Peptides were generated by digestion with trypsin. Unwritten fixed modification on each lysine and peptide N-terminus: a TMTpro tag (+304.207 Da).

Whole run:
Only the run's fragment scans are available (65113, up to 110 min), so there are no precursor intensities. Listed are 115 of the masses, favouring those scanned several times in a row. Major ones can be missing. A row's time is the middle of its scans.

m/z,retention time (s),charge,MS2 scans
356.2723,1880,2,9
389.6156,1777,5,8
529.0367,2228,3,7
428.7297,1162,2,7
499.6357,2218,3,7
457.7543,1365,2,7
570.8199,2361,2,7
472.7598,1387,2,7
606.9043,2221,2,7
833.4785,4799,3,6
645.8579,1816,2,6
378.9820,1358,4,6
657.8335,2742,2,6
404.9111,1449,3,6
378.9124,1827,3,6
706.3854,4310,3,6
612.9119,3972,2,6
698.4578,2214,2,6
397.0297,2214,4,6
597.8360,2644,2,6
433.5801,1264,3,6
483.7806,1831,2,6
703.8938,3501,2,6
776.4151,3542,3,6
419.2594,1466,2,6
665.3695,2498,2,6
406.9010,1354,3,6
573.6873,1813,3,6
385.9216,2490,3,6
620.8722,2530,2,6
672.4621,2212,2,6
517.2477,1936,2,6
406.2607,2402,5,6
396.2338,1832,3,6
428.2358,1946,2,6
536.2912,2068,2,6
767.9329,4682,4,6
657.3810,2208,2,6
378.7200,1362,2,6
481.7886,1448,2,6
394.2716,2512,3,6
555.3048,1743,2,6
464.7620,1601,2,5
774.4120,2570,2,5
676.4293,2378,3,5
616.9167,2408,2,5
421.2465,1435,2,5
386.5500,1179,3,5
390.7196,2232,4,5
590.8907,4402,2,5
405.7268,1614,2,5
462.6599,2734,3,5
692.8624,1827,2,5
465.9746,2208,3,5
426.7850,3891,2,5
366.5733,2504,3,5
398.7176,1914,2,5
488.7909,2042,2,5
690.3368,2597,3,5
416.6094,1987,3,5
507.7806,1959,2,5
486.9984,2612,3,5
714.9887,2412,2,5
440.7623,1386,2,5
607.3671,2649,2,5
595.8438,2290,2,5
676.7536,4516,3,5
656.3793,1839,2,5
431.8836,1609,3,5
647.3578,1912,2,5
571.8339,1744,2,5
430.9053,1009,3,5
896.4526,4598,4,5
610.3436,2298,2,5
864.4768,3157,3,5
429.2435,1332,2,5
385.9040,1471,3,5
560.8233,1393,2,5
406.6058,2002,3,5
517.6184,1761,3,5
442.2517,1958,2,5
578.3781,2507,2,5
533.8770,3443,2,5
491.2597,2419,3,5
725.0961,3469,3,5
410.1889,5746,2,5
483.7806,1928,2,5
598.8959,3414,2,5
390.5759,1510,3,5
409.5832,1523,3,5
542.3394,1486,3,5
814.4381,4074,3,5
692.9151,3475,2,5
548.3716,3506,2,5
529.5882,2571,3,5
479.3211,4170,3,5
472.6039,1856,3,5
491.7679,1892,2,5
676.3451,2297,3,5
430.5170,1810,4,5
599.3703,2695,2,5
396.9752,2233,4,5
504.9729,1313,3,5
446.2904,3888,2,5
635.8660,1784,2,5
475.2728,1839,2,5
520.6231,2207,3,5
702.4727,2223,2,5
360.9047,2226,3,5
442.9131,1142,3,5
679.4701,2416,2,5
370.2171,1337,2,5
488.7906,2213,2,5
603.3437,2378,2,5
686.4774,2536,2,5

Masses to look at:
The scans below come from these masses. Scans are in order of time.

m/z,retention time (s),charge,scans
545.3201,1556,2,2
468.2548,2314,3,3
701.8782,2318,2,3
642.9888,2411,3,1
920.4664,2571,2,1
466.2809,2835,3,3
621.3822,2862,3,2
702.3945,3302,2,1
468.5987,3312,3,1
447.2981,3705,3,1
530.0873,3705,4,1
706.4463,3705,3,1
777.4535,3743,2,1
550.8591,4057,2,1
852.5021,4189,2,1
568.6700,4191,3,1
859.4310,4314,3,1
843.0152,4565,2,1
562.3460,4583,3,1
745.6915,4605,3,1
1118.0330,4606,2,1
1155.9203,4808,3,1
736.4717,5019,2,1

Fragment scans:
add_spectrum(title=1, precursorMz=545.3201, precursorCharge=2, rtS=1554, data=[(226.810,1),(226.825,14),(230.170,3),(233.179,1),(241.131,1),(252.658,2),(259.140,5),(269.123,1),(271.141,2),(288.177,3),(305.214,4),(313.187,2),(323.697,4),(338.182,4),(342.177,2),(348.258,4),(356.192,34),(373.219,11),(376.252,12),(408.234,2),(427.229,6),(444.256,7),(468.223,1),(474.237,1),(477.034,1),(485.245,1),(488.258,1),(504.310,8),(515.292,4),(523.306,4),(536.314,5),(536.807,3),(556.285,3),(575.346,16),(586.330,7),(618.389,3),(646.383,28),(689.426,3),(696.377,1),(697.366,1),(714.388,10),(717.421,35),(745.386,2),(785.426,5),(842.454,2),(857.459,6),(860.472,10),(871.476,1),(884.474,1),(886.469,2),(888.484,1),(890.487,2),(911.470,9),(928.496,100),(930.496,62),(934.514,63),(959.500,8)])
Top hit: AQAAAPTR (confidence 99%)
Fragment annotation: 373.219 = y3; 444.256 = y4; 515.292 = y5; 586.330 = y6; 714.388 = y7; 376.252 = b1; 504.310 = b2; 575.346 = b3; 646.383 = b4; 717.421 = b5; 259.140 = y2-NH3; 356.192 = y3-NH3; 427.229 = y4-NH3; 696.377 = y7-H2O; 697.366 = y7-NH3; 348.258 = a1; 618.389 = a4; 689.426 = a5; 536.314 = precursor-H2O++; 536.807 = precursor-NH3++; 271.141 = QAA internal; 342.177 = QAAA internal; 305.214 = whole tag

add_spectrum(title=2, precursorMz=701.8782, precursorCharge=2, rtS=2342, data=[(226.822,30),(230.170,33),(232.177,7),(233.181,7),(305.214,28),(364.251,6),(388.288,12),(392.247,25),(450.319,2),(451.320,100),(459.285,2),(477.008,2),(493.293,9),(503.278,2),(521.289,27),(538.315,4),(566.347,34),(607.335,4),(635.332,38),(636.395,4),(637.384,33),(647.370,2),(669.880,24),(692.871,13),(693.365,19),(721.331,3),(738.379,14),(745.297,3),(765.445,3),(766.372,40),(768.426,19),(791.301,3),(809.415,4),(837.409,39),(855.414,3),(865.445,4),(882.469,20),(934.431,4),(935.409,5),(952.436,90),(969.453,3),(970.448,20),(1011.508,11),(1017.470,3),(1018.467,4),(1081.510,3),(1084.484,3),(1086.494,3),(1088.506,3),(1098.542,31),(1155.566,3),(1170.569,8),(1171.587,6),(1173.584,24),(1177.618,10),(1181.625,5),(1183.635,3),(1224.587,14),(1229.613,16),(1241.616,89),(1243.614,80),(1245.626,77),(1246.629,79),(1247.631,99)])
Top hit: SENMADK (confidence 99%)
Fragment annotation: 451.320 = y1; 566.347 = y2; 637.384 = y3; 768.426 = y4; 882.469 = y5; 1011.508 = y6; 392.247 = b1; 521.289 = b2; 635.332 = b3; 766.372 = b4; 837.409 = b5; 952.436 = b6; 865.445 = y5-NH3; 503.278 = b2-H2O; 934.431 = b6-H2O; 935.409 = b6-NH3; 364.251 = a1; 493.293 = a2; 607.335 = a3; 738.379 = a4; 809.415 = a5; 692.871 = precursor-H2O++; 693.365 = precursor-NH3++; 305.214 = whole tag

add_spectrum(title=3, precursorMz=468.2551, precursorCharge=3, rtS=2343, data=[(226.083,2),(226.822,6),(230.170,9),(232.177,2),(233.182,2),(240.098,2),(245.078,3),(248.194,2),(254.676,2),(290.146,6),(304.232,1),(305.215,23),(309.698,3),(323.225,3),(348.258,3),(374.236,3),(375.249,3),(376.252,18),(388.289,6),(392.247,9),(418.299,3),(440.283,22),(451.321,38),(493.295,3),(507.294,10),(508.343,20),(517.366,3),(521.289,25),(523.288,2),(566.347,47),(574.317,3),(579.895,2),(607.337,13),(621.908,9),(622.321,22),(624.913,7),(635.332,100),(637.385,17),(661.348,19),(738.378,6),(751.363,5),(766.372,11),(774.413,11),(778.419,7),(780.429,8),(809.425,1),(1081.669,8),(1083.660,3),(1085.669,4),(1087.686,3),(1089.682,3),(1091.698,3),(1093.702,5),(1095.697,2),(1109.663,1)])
The same neutral mass as scan 2, at another charge and at about the same time. Shared peaks include that scan's b1, b2, b3, b4, y1, y2 and y3.
Top hit: SENMADK (confidence 99%)
Fragment annotation: 451.321 = y1; 566.347 = y2; 637.385 = y3; 392.247 = b1; 521.289 = b2; 635.332 = b3; 766.372 = b4; 493.295 = a2; 607.337 = a3; 738.378 = a4; 305.215 = whole tag

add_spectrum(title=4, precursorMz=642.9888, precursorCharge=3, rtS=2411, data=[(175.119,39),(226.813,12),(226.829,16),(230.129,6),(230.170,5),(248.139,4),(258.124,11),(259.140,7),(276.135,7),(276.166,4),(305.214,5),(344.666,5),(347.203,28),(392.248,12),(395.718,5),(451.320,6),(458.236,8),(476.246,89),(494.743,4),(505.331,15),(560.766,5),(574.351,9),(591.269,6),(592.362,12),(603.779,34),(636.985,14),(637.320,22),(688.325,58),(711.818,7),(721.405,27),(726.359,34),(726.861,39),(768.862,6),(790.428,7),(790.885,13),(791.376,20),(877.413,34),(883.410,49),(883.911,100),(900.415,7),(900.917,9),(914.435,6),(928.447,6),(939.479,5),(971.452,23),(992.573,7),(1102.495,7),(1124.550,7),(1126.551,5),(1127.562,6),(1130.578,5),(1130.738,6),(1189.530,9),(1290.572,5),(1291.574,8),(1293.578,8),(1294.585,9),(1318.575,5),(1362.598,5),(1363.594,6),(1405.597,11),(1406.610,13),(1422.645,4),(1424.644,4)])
Top hit: SISESMGSRPDEATR (confidence 99%)
Fragment annotation: 175.119 = y1; 276.166 = y2; 347.203 = y3; 476.246 = y4; 591.269 = y5; 688.325 = y6; 344.666 = y6++; 494.743 = y9++; 603.779 = y11++; 711.818 = y13++; 392.248 = b1; 505.331 = b2; 592.362 = b3; 721.405 = b4; 939.479 = b6; 726.359 = b11++; 790.885 = b12++; 259.140 = y2-NH3; 458.236 = y4-H2O; 914.435 = y8-NH3; 971.452 = y9-NH3; 1102.495 = y10-NH3; 1189.530 = y11-NH3; 1318.575 = y12-NH3; 1405.597 = y13-NH3; 574.351 = b3-H2O; 790.428 = b5-H2O; 636.985 = precursor-H2O+++; 305.214 = whole tag; 637.320 = precursor-H2O+++ isotope; 726.861 = b11++ isotope; 1406.610 = y13-NH3 isotope

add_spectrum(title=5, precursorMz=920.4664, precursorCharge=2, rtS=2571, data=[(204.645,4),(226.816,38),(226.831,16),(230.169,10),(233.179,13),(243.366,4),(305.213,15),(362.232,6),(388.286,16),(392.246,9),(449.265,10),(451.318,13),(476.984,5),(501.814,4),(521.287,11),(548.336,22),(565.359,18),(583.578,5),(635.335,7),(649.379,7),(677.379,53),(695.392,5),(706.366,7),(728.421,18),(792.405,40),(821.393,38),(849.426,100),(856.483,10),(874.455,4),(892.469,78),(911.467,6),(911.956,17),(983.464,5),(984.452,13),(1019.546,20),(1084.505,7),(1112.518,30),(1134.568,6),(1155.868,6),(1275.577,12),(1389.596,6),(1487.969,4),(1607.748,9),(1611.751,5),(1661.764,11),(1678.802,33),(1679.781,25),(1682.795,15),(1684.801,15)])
Top hit: SENADYQYNK (confidence 90%)
Fragment annotation: 451.318 = y1; 565.359 = y2; 728.421 = y3; 856.483 = y4; 1019.546 = y5; 1134.568 = y6; 392.246 = b1; 521.287 = b2; 635.335 = b3; 706.366 = b4; 821.393 = b5; 984.452 = b6; 1112.518 = b7; 1275.577 = b8; 548.336 = y2-NH3; 911.467 = precursor-H2O++; 911.956 = precursor-NH3++; 305.213 = whole tag

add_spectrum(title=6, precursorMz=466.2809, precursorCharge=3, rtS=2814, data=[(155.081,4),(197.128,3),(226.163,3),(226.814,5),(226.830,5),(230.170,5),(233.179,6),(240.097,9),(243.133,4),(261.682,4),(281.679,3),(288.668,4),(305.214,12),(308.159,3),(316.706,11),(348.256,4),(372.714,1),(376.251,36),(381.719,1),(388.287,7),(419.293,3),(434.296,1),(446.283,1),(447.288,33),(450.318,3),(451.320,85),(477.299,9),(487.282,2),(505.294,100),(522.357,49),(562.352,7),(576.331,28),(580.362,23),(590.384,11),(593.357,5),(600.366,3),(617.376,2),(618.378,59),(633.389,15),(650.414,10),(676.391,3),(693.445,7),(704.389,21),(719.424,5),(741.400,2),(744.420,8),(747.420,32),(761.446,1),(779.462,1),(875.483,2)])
Top hit: AELEQAK (confidence 95%)
Fragment annotation: 451.320 = y1; 226.163 = y1++; 522.357 = y2; 261.682 = y2++; 650.414 = y3; 779.462 = y4; 376.251 = b1; 505.294 = b2; 618.378 = b3; 747.420 = b4; 875.483 = b5; 434.296 = y1-NH3; 633.389 = y3-NH3; 761.446 = y4-H2O; 381.719 = y4-NH3++; 487.282 = b2-H2O; 600.366 = b3-H2O; 348.256 = a1; 477.299 = a2; 590.384 = a3; 719.424 = a4; 243.133 = EL internal; 305.214 = whole tag

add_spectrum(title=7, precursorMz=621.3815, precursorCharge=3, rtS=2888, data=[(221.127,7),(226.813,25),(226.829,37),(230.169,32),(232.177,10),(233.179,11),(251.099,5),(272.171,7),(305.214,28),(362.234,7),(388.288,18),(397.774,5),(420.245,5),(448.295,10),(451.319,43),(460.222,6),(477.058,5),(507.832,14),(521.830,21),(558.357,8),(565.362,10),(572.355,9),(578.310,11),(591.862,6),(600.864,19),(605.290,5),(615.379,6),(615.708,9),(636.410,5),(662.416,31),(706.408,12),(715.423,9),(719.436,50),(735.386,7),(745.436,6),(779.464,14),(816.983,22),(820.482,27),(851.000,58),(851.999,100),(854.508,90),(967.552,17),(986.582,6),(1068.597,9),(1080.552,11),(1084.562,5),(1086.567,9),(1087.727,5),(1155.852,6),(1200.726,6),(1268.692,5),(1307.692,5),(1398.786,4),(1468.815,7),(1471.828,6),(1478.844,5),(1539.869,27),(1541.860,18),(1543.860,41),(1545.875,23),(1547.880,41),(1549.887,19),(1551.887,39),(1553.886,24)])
Top hit: GKTFTGPNK (confidence 99%)
Fragment annotation: 451.319 = y1; 565.362 = y2; 662.416 = y3; 719.436 = y4; 820.482 = y5; 967.552 = y6; 1068.597 = y7; 362.234 = b1; 397.774 = b2++; 448.295 = b3++; 521.830 = b4++; 572.355 = b5++; 1200.726 = b6; 600.864 = b6++; 706.408 = b8++; 591.862 = b6-H2O++; 615.379 = precursor-H2O+++; 615.708 = precursor-NH3+++; 305.214 = whole tag

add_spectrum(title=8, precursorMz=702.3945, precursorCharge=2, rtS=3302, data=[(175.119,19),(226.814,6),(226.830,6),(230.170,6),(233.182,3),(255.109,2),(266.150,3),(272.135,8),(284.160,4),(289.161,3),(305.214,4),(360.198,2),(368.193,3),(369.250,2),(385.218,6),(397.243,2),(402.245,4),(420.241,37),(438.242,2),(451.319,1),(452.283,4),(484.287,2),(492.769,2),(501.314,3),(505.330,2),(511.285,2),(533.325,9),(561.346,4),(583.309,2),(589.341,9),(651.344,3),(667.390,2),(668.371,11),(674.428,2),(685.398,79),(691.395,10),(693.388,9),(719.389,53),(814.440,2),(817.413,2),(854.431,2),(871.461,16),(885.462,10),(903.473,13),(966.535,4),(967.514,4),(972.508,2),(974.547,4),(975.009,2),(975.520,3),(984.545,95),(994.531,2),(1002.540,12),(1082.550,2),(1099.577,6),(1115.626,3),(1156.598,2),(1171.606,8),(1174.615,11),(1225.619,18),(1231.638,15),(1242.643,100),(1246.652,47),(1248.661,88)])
Top hit: DIGEPSVLNR (confidence 99%)
Fragment annotation: 175.119 = y1; 289.161 = y2; 402.245 = y3; 501.314 = y4; 685.398 = y6; 814.440 = y7; 871.461 = y8; 984.545 = y9; 420.241 = b1; 533.325 = b2; 719.389 = b4; 903.473 = b6; 1002.540 = b7; 1115.626 = b8; 272.135 = y2-NH3; 385.218 = y3-NH3; 484.287 = y4-NH3; 667.390 = y6-H2O; 668.371 = y6-NH3; 854.431 = y8-NH3; 966.535 = y9-H2O; 967.514 = y9-NH3; 885.462 = b6-H2O; 505.330 = a2; 691.395 = a4; 974.547 = a7; 693.388 = precursor-H2O++; 266.150 = PSV-H2O internal; 284.160 = PSV internal; 397.243 = PSVL internal; 511.285 = PSVLN internal; 305.214 = whole tag

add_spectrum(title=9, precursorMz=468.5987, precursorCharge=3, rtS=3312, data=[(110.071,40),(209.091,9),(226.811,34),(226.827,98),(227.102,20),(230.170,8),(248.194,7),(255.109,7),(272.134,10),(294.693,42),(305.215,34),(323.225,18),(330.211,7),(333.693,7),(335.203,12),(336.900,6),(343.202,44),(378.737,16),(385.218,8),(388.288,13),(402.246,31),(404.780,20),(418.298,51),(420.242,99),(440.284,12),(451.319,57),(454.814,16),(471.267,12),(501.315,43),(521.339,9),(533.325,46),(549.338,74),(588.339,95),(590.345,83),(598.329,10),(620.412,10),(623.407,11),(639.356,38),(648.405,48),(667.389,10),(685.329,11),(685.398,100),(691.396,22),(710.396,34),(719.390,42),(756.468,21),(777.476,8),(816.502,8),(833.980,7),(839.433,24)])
The same neutral mass as scan 8, in a different charge state and at about the same time. Shared peaks include that scan's b1, b2, b4, y3, y4 and y6.
Top hit: DIGEPSVLNR (confidence 99%)
Fragment annotation: 402.246 = y3; 501.315 = y4; 685.398 = y6; 343.202 = y6++; 420.242 = b1; 533.325 = b2; 590.345 = b3; 719.390 = b4; 272.134 = y2-NH3; 385.218 = y3-NH3; 667.389 = y6-H2O; 691.396 = a4; 209.091 = EP-H2O internal; 227.102 = EP internal; 305.215 = whole tag

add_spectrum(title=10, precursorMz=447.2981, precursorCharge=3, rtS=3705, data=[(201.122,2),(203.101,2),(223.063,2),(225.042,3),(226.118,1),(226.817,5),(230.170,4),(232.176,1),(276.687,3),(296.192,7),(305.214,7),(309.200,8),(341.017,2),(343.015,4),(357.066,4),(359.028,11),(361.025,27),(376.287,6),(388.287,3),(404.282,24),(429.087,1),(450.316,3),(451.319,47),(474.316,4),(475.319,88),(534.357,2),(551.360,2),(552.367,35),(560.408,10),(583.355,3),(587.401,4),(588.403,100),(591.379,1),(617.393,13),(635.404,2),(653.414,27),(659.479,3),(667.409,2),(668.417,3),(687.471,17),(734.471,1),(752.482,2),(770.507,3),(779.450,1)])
Top hit: VALVTTK (confidence 99%)
Fragment annotation: 451.319 = y1; 552.367 = y2; 276.687 = y2++; 653.414 = y3; 752.482 = y4; 404.282 = b1; 475.319 = b2; 588.403 = b3; 687.471 = b4; 534.357 = y2-H2O; 635.404 = y3-H2O; 734.471 = y4-H2O; 770.507 = b5-H2O; 376.287 = a1; 560.408 = a3; 659.479 = a4; 201.122 = VT internal; 203.101 = TT internal; 305.214 = whole tag

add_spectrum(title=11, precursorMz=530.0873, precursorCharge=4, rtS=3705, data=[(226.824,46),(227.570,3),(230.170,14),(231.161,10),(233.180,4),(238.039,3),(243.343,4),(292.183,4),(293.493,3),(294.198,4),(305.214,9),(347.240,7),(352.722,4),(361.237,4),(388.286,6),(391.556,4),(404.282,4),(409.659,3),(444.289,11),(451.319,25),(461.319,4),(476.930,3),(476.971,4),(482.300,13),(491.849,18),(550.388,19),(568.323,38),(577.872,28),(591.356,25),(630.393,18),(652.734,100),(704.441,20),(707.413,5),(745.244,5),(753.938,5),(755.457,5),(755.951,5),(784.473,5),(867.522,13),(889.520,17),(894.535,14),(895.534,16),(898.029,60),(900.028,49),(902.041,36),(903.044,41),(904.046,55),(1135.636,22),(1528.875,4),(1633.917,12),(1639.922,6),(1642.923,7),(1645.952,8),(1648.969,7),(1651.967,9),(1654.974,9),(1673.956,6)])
Top hit: RFLLEGDKVK (confidence 99%)
Fragment annotation: 451.319 = y1; 550.388 = y2; 491.849 = y3++; 577.872 = y5++; 461.319 = b1; 231.161 = b1++; 361.237 = b3++; 482.300 = b5++; 1135.636 = b7; 568.323 = b7++; 784.473 = b8++; 591.356 = b2-NH3; 704.441 = b3-NH3; 352.722 = b3-NH3++; 305.214 = whole tag

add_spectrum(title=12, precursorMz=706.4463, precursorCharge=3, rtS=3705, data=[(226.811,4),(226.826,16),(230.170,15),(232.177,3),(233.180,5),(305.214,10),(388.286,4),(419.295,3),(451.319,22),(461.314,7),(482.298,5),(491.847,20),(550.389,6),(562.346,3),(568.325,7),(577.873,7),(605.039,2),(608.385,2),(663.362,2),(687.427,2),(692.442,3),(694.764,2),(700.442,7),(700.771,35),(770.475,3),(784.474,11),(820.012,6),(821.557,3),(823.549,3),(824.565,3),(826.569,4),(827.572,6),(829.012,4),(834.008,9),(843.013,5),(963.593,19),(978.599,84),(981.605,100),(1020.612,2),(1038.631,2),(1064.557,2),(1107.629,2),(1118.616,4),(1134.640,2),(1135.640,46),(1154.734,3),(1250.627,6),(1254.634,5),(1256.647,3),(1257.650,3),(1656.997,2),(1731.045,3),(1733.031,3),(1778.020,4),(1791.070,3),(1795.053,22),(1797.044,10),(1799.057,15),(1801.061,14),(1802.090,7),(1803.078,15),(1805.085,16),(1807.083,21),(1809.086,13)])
Same neutral mass as scan 11, in a different charge state and at about the same time. Shared peaks include that scan's b5++, b7, b7++, b8++, y1, y2, y3++ and y5++.
Top hit: RFLLEGDKVK (confidence 99%)
Fragment annotation: 451.319 = y1; 550.389 = y2; 491.847 = y3++; 1154.734 = y5; 577.873 = y5++; 829.012 = y9++; 461.314 = b1; 608.385 = b2; 963.593 = b5; 482.298 = b5++; 1020.612 = b6; 1135.640 = b7; 568.325 = b7++; 784.474 = b8++; 834.008 = b9++; 820.012 = y9-H2O++; 1118.616 = b7-NH3; 700.442 = precursor-H2O+++; 700.771 = precursor-NH3+++; 305.214 = whole tag

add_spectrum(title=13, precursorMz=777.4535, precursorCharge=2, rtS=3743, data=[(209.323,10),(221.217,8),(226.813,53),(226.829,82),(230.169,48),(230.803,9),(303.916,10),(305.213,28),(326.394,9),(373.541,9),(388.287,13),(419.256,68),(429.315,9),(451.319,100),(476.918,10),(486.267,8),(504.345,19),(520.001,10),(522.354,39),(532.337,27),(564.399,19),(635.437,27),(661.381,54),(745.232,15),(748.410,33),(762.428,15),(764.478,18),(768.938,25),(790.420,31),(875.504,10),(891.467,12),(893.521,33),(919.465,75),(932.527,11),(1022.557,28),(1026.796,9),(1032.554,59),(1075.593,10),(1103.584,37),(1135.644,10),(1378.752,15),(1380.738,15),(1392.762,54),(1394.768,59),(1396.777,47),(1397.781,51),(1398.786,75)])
Top hit: NIQ[Deamidated]EELAK (confidence 99%)
Fragment annotation: 451.319 = y1; 522.354 = y2; 635.437 = y3; 764.478 = y4; 893.521 = y5; 1022.557 = y6; 1135.644 = y7; 419.256 = b1; 532.337 = b2; 661.381 = b3; 790.420 = b4; 919.465 = b5; 1032.554 = b6; 1103.584 = b7; 875.504 = y5-H2O; 504.345 = a2; 762.428 = a4; 891.467 = a5; 1075.593 = a7; 768.938 = precursor-NH3++; 305.213 = whole tag

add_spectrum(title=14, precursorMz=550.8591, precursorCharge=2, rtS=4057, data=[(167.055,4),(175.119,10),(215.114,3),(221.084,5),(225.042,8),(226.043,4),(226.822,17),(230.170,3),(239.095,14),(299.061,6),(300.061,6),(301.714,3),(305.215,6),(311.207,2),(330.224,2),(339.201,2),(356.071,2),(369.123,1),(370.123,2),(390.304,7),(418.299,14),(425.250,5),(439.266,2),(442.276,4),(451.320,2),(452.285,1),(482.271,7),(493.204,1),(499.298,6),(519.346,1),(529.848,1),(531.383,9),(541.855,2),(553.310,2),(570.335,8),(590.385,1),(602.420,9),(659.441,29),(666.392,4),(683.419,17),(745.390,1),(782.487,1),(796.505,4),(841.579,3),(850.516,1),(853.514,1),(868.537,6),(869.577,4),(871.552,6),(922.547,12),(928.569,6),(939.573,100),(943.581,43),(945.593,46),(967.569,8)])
Top hit: ILAGPLGR (confidence 99%)
Fragment annotation: 175.119 = y1; 442.276 = y4; 499.298 = y5; 570.335 = y6; 683.419 = y7; 418.299 = b1; 531.383 = b2; 602.420 = b3; 659.441 = b4; 869.577 = b6; 215.114 = y2-NH3; 425.250 = y4-NH3; 482.271 = y5-NH3; 553.310 = y6-NH3; 666.392 = y7-NH3; 390.304 = a1; 841.579 = a6; 541.855 = precursor-H2O++; 339.201 = LAGP internal; 305.215 = whole tag

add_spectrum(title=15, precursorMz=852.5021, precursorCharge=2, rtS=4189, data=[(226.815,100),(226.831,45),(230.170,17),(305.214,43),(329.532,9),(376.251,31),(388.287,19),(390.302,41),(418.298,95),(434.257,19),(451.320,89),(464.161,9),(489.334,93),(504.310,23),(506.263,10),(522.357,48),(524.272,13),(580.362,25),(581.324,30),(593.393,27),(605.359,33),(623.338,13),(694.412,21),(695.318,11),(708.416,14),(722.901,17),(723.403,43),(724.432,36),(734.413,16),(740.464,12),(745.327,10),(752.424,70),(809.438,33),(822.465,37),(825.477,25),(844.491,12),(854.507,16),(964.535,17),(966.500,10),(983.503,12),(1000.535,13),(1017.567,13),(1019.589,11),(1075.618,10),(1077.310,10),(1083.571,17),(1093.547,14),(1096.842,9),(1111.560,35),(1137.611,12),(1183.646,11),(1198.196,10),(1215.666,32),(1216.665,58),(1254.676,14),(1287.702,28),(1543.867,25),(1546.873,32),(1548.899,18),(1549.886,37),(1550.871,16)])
Top hit: LAPTYNFAAK (confidence 99%)
Fragment annotation: 451.320 = y1; 522.357 = y2; 593.393 = y3; 740.464 = y4; 854.507 = y5; 1017.567 = y6; 1215.666 = y8; 418.298 = b1; 489.334 = b2; 964.535 = b6; 1000.535 = y6-NH3; 390.302 = a1; 305.214 = whole tag
Likely also present: EFIDSSQPPLSEVNQEK, 3+, precursor 852.45. Ions: 580.362 = y2; 581.324 = b2; 694.412 = b3; 708.416 = y3; 809.438 = b4; 822.465 = y4; 983.503 = b6; 1111.560 = b7; 1137.611 = y7

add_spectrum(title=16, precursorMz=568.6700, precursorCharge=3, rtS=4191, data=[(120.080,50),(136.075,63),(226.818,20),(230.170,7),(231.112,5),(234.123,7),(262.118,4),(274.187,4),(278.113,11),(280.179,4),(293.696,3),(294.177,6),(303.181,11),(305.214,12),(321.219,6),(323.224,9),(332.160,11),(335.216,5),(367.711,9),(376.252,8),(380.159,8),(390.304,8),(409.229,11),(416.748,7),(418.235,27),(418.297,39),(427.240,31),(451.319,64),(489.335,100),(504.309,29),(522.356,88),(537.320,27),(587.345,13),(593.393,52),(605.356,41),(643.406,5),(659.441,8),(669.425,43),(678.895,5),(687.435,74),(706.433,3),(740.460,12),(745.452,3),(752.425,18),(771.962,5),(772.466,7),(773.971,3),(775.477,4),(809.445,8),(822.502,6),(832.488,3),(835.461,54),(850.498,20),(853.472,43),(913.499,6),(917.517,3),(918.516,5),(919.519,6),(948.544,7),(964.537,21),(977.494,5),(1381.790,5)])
The same neutral mass as scan 15, in a different charge state and at about the same time. Recurring here: scan 15's b1, b2, b6, y1, y2, y3 and y4.
Top hit: LAPTYNFAAK (confidence 99%)
Fragment annotation: 451.319 = y1; 522.356 = y2; 593.393 = y3; 740.460 = y4; 418.297 = b1; 489.335 = b2; 687.435 = b4; 850.498 = b5; 964.537 = b6; 669.425 = b4-H2O; 832.488 = b5-H2O; 390.304 = a1; 659.441 = a4; 822.502 = a5; 234.123 = NF-CO internal; 262.118 = NF internal; 278.113 = YN internal; 120.080 = immonium F; 136.075 = immonium Y; 305.214 = whole tag

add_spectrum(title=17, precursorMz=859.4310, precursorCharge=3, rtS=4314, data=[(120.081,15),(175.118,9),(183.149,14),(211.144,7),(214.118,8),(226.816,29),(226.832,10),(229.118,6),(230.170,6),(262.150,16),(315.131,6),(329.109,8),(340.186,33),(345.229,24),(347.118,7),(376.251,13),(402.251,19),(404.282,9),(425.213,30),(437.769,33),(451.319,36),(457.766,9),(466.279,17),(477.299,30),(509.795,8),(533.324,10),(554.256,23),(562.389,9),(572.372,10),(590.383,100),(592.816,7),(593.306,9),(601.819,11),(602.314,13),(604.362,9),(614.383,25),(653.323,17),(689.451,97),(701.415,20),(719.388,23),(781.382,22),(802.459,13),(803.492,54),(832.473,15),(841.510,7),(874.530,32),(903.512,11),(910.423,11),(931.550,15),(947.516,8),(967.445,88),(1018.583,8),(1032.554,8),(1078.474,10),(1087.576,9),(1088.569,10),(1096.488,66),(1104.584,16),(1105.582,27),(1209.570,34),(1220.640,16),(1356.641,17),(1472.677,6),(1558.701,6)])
Top hit: ATIVNAGSSDFLEGEQVEYSR (confidence 99%)
Fragment annotation: 175.118 = y1; 262.150 = y2; 425.213 = y3; 554.256 = y4; 653.323 = y5; 781.382 = y6; 910.423 = y7; 967.445 = y8; 1096.488 = y9; 1209.570 = y10; 1356.641 = y11; 1558.701 = y13; 376.251 = b1; 477.299 = b2; 590.383 = b3; 689.451 = b4; 803.492 = b5; 874.530 = b6; 931.550 = b7; 1018.583 = b8; 1220.640 = b10; 1078.474 = y9-H2O; 572.372 = b3-H2O; 562.389 = a3; 214.118 = VN internal; 229.118 = VE internal; 315.131 = GEQ internal; 347.118 = GSSD internal; 120.081 = immonium F
Likely also present: VEADLNGTPIEVETTSYK, 3+, precursor 858.80. Ions: 451.319 = y1; 533.324 = b2; 604.362 = b3; 614.383 = y2; 701.415 = y3; 719.388 = b4; 802.459 = y4; 832.473 = b5; 903.512 = y5; 1032.554 = y6; 1104.584 = b8

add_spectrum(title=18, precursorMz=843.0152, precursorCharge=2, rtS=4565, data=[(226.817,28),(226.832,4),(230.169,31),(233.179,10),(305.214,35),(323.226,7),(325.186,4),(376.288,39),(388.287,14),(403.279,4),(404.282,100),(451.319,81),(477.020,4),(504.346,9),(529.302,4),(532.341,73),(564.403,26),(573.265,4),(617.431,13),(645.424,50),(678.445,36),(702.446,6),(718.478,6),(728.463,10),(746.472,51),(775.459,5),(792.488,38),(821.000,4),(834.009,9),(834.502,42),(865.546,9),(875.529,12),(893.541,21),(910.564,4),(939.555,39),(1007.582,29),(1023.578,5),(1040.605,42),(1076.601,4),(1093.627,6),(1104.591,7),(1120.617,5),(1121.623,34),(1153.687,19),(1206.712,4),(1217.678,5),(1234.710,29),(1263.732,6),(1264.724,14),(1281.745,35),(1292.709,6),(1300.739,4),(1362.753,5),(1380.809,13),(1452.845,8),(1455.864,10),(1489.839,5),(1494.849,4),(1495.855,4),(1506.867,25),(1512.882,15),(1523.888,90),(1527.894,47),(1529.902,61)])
Top hit: VQLTFNNLK (confidence 75%); alternatively VQITFNNLK (confidence 25%)
Fragment annotation for the first candidate: 451.319 = y1; 564.403 = y2; 678.445 = y3; 792.488 = y4; 939.555 = y5; 1040.605 = y6; 1153.687 = y7; 1281.745 = y8; 404.282 = b1; 532.341 = b2; 645.424 = b3; 746.472 = b4; 893.541 = b5; 1007.582 = b6; 1121.623 = b7; 1234.710 = b8; 775.459 = y4-NH3; 1023.578 = y6-NH3; 1263.732 = y8-H2O; 1264.724 = y8-NH3; 728.463 = b4-H2O; 875.529 = b5-H2O; 1104.591 = b7-NH3; 1217.678 = b8-NH3; 376.288 = a1; 504.346 = a2; 617.431 = a3; 718.478 = a4; 865.546 = a5; 1093.627 = a7; 1206.712 = a8; 834.009 = precursor-H2O++; 834.502 = precursor-NH3++; 305.214 = whole tag

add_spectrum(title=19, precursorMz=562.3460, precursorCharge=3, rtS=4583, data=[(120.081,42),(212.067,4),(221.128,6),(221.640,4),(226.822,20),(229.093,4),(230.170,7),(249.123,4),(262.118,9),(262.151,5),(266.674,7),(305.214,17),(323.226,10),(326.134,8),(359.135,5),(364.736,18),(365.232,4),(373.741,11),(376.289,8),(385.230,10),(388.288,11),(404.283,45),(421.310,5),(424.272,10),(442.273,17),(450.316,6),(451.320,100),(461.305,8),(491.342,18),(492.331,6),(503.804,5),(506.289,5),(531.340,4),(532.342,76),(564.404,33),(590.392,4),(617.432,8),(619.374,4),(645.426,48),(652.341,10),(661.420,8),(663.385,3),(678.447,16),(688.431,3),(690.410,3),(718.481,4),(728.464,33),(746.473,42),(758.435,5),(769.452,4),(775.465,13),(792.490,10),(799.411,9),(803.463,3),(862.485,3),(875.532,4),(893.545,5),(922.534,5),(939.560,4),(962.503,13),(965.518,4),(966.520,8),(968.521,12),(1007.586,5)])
Top hit: VQLTFNNLK (confidence 75%); alternatively VQITFNNLK (confidence 25%)
Fragment annotation for the first candidate: 451.320 = y1; 564.404 = y2; 678.447 = y3; 792.490 = y4; 939.560 = y5; 404.283 = b1; 532.342 = b2; 645.426 = b3; 746.473 = b4; 893.545 = b5; 1007.586 = b6; 661.420 = y3-NH3; 775.465 = y4-NH3; 922.534 = y5-NH3; 728.464 = b4-H2O; 875.532 = b5-H2O; 376.289 = a1; 617.432 = a3; 718.481 = a4; 221.128 = TF-CO internal; 229.093 = NN internal; 249.123 = TF internal; 262.118 = FN internal; 120.081 = immonium F; 305.214 = whole tag

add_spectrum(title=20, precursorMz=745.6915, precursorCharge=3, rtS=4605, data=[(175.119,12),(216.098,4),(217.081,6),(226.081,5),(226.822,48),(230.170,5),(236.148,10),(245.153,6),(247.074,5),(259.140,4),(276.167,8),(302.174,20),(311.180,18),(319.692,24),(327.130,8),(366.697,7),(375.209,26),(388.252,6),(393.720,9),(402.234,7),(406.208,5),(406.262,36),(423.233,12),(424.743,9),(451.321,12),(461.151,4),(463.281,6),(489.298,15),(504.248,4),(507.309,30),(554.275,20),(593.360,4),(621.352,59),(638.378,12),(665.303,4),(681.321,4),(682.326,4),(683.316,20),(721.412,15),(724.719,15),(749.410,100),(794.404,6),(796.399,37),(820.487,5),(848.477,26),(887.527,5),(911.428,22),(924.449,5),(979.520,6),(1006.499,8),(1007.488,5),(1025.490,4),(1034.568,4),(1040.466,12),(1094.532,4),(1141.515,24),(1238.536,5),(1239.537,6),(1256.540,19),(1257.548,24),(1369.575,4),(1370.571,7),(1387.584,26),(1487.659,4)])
Top hit: TTNQVMDTEDLEMFTR (confidence 99%)
Fragment annotation: 175.119 = y1; 276.167 = y2; 423.233 = y3; 554.275 = y4; 683.316 = y5; 796.399 = y6; 911.428 = y7; 1040.466 = y8; 1141.515 = y9; 1256.540 = y10; 1387.584 = y11; 406.262 = b1; 507.309 = b2; 621.352 = b3; 749.410 = b4; 848.477 = b5; 979.520 = b6; 259.140 = y2-NH3; 406.208 = y3-NH3; 665.303 = y5-H2O; 1238.536 = y10-H2O; 1369.575 = y11-H2O; 489.298 = b2-H2O; 593.360 = a3; 721.412 = a4; 820.487 = a5; 216.098 = TN internal; 217.081 = DT internal; 247.074 = MD internal; 461.151 = DTED internal; 1239.537 = y10-H2O isotope; 1257.548 = y10 isotope

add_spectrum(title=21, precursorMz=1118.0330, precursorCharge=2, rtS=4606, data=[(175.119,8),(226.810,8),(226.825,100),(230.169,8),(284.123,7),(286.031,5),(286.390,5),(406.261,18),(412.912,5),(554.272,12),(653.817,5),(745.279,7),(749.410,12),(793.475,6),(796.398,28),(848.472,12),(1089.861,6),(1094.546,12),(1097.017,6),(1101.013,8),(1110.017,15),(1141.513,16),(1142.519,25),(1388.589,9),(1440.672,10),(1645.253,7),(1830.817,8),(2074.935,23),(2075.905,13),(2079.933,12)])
The same neutral mass as scan 20, at another charge and at about the same time. Shared peaks include scan 20's b1, b4, b5, y1, y4, y6 and y9.
Top hit: TTNQVMDTEDLEMFTR (confidence 90%)
Fragment annotation: 175.119 = y1; 554.272 = y4; 796.398 = y6; 1141.513 = y9; 406.261 = b1; 749.410 = b4; 848.472 = b5; 1094.546 = b7

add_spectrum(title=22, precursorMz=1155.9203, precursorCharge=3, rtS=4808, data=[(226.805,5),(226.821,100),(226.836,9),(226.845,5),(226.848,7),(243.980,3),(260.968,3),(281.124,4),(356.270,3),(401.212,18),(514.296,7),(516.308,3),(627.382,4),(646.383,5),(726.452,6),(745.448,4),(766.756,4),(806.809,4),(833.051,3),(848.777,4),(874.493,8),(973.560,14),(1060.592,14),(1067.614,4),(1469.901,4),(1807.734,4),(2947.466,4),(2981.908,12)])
Top hit: GVGQVEVSPNSVQGYDYEADGNGIVLLPER (confidence 90%)
Fragment annotation: 401.212 = y3; 514.296 = y4; 627.382 = y5; 726.452 = y6; 1067.614 = y10; 646.383 = b4; 745.448 = b5; 874.493 = b6; 973.560 = b7; 1060.592 = b8

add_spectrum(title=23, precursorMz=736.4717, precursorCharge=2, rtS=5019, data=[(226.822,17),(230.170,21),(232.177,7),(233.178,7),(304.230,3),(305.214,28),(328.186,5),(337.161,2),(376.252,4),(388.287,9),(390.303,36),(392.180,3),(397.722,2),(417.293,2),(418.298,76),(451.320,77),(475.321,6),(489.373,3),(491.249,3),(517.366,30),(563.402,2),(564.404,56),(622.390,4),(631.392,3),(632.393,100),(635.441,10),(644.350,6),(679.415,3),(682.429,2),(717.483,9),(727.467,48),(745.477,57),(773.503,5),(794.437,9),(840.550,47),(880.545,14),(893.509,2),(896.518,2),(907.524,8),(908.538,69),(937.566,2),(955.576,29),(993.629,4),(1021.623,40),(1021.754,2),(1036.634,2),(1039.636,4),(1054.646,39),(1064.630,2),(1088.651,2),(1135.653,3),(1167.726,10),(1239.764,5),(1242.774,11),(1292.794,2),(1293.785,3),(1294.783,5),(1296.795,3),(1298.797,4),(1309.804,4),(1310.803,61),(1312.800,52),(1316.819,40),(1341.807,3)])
Top hit: IVDLYLK (confidence 99%)
Fragment annotation: 451.320 = y1; 564.404 = y2; 727.467 = y3; 840.550 = y4; 955.576 = y5; 1054.646 = y6; 418.298 = b1; 517.366 = b2; 632.393 = b3; 745.477 = b4; 908.538 = b5; 1021.623 = b6; 937.566 = y5-H2O; 1036.634 = y6-H2O; 390.303 = a1; 489.373 = a2; 717.483 = a4; 880.545 = a5; 993.629 = a6; 328.186 = VDL internal; 392.180 = DLY internal; 491.249 = VDLY internal; 305.214 = whole tag

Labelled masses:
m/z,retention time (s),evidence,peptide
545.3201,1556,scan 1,AQAAAPTR
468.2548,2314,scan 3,SENMADK
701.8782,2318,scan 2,SENMADK
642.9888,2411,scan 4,SISESMGSRPDEATR
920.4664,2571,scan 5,SENADYQYNK
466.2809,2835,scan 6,AELEQAK
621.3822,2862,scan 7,GKTFTGPNK
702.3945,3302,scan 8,DIGEPSVLNR
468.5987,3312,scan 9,DIGEPSVLNR
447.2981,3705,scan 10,VALVTTK
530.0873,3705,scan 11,RFLLEGDKVK
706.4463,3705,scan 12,RFLLEGDKVK
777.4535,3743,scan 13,NIQ[Deamidated]EELAK
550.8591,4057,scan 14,ILAGPLGR
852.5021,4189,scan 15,LAPTYNFAAK
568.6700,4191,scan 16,LAPTYNFAAK
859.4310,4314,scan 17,ATIVNAGSSDFLEGEQVEYSR
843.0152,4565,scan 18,VQLTFNNLK (I or L uncertain)
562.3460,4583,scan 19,VQLTFNNLK (I or L uncertain)
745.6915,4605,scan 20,TTNQVMDTEDLEMFTR
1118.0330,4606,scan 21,TTNQVMDTEDLEMFTR
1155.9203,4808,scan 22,GVGQVEVSPNSVQGYDYEADGNGIVLLPER
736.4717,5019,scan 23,IVDLYLK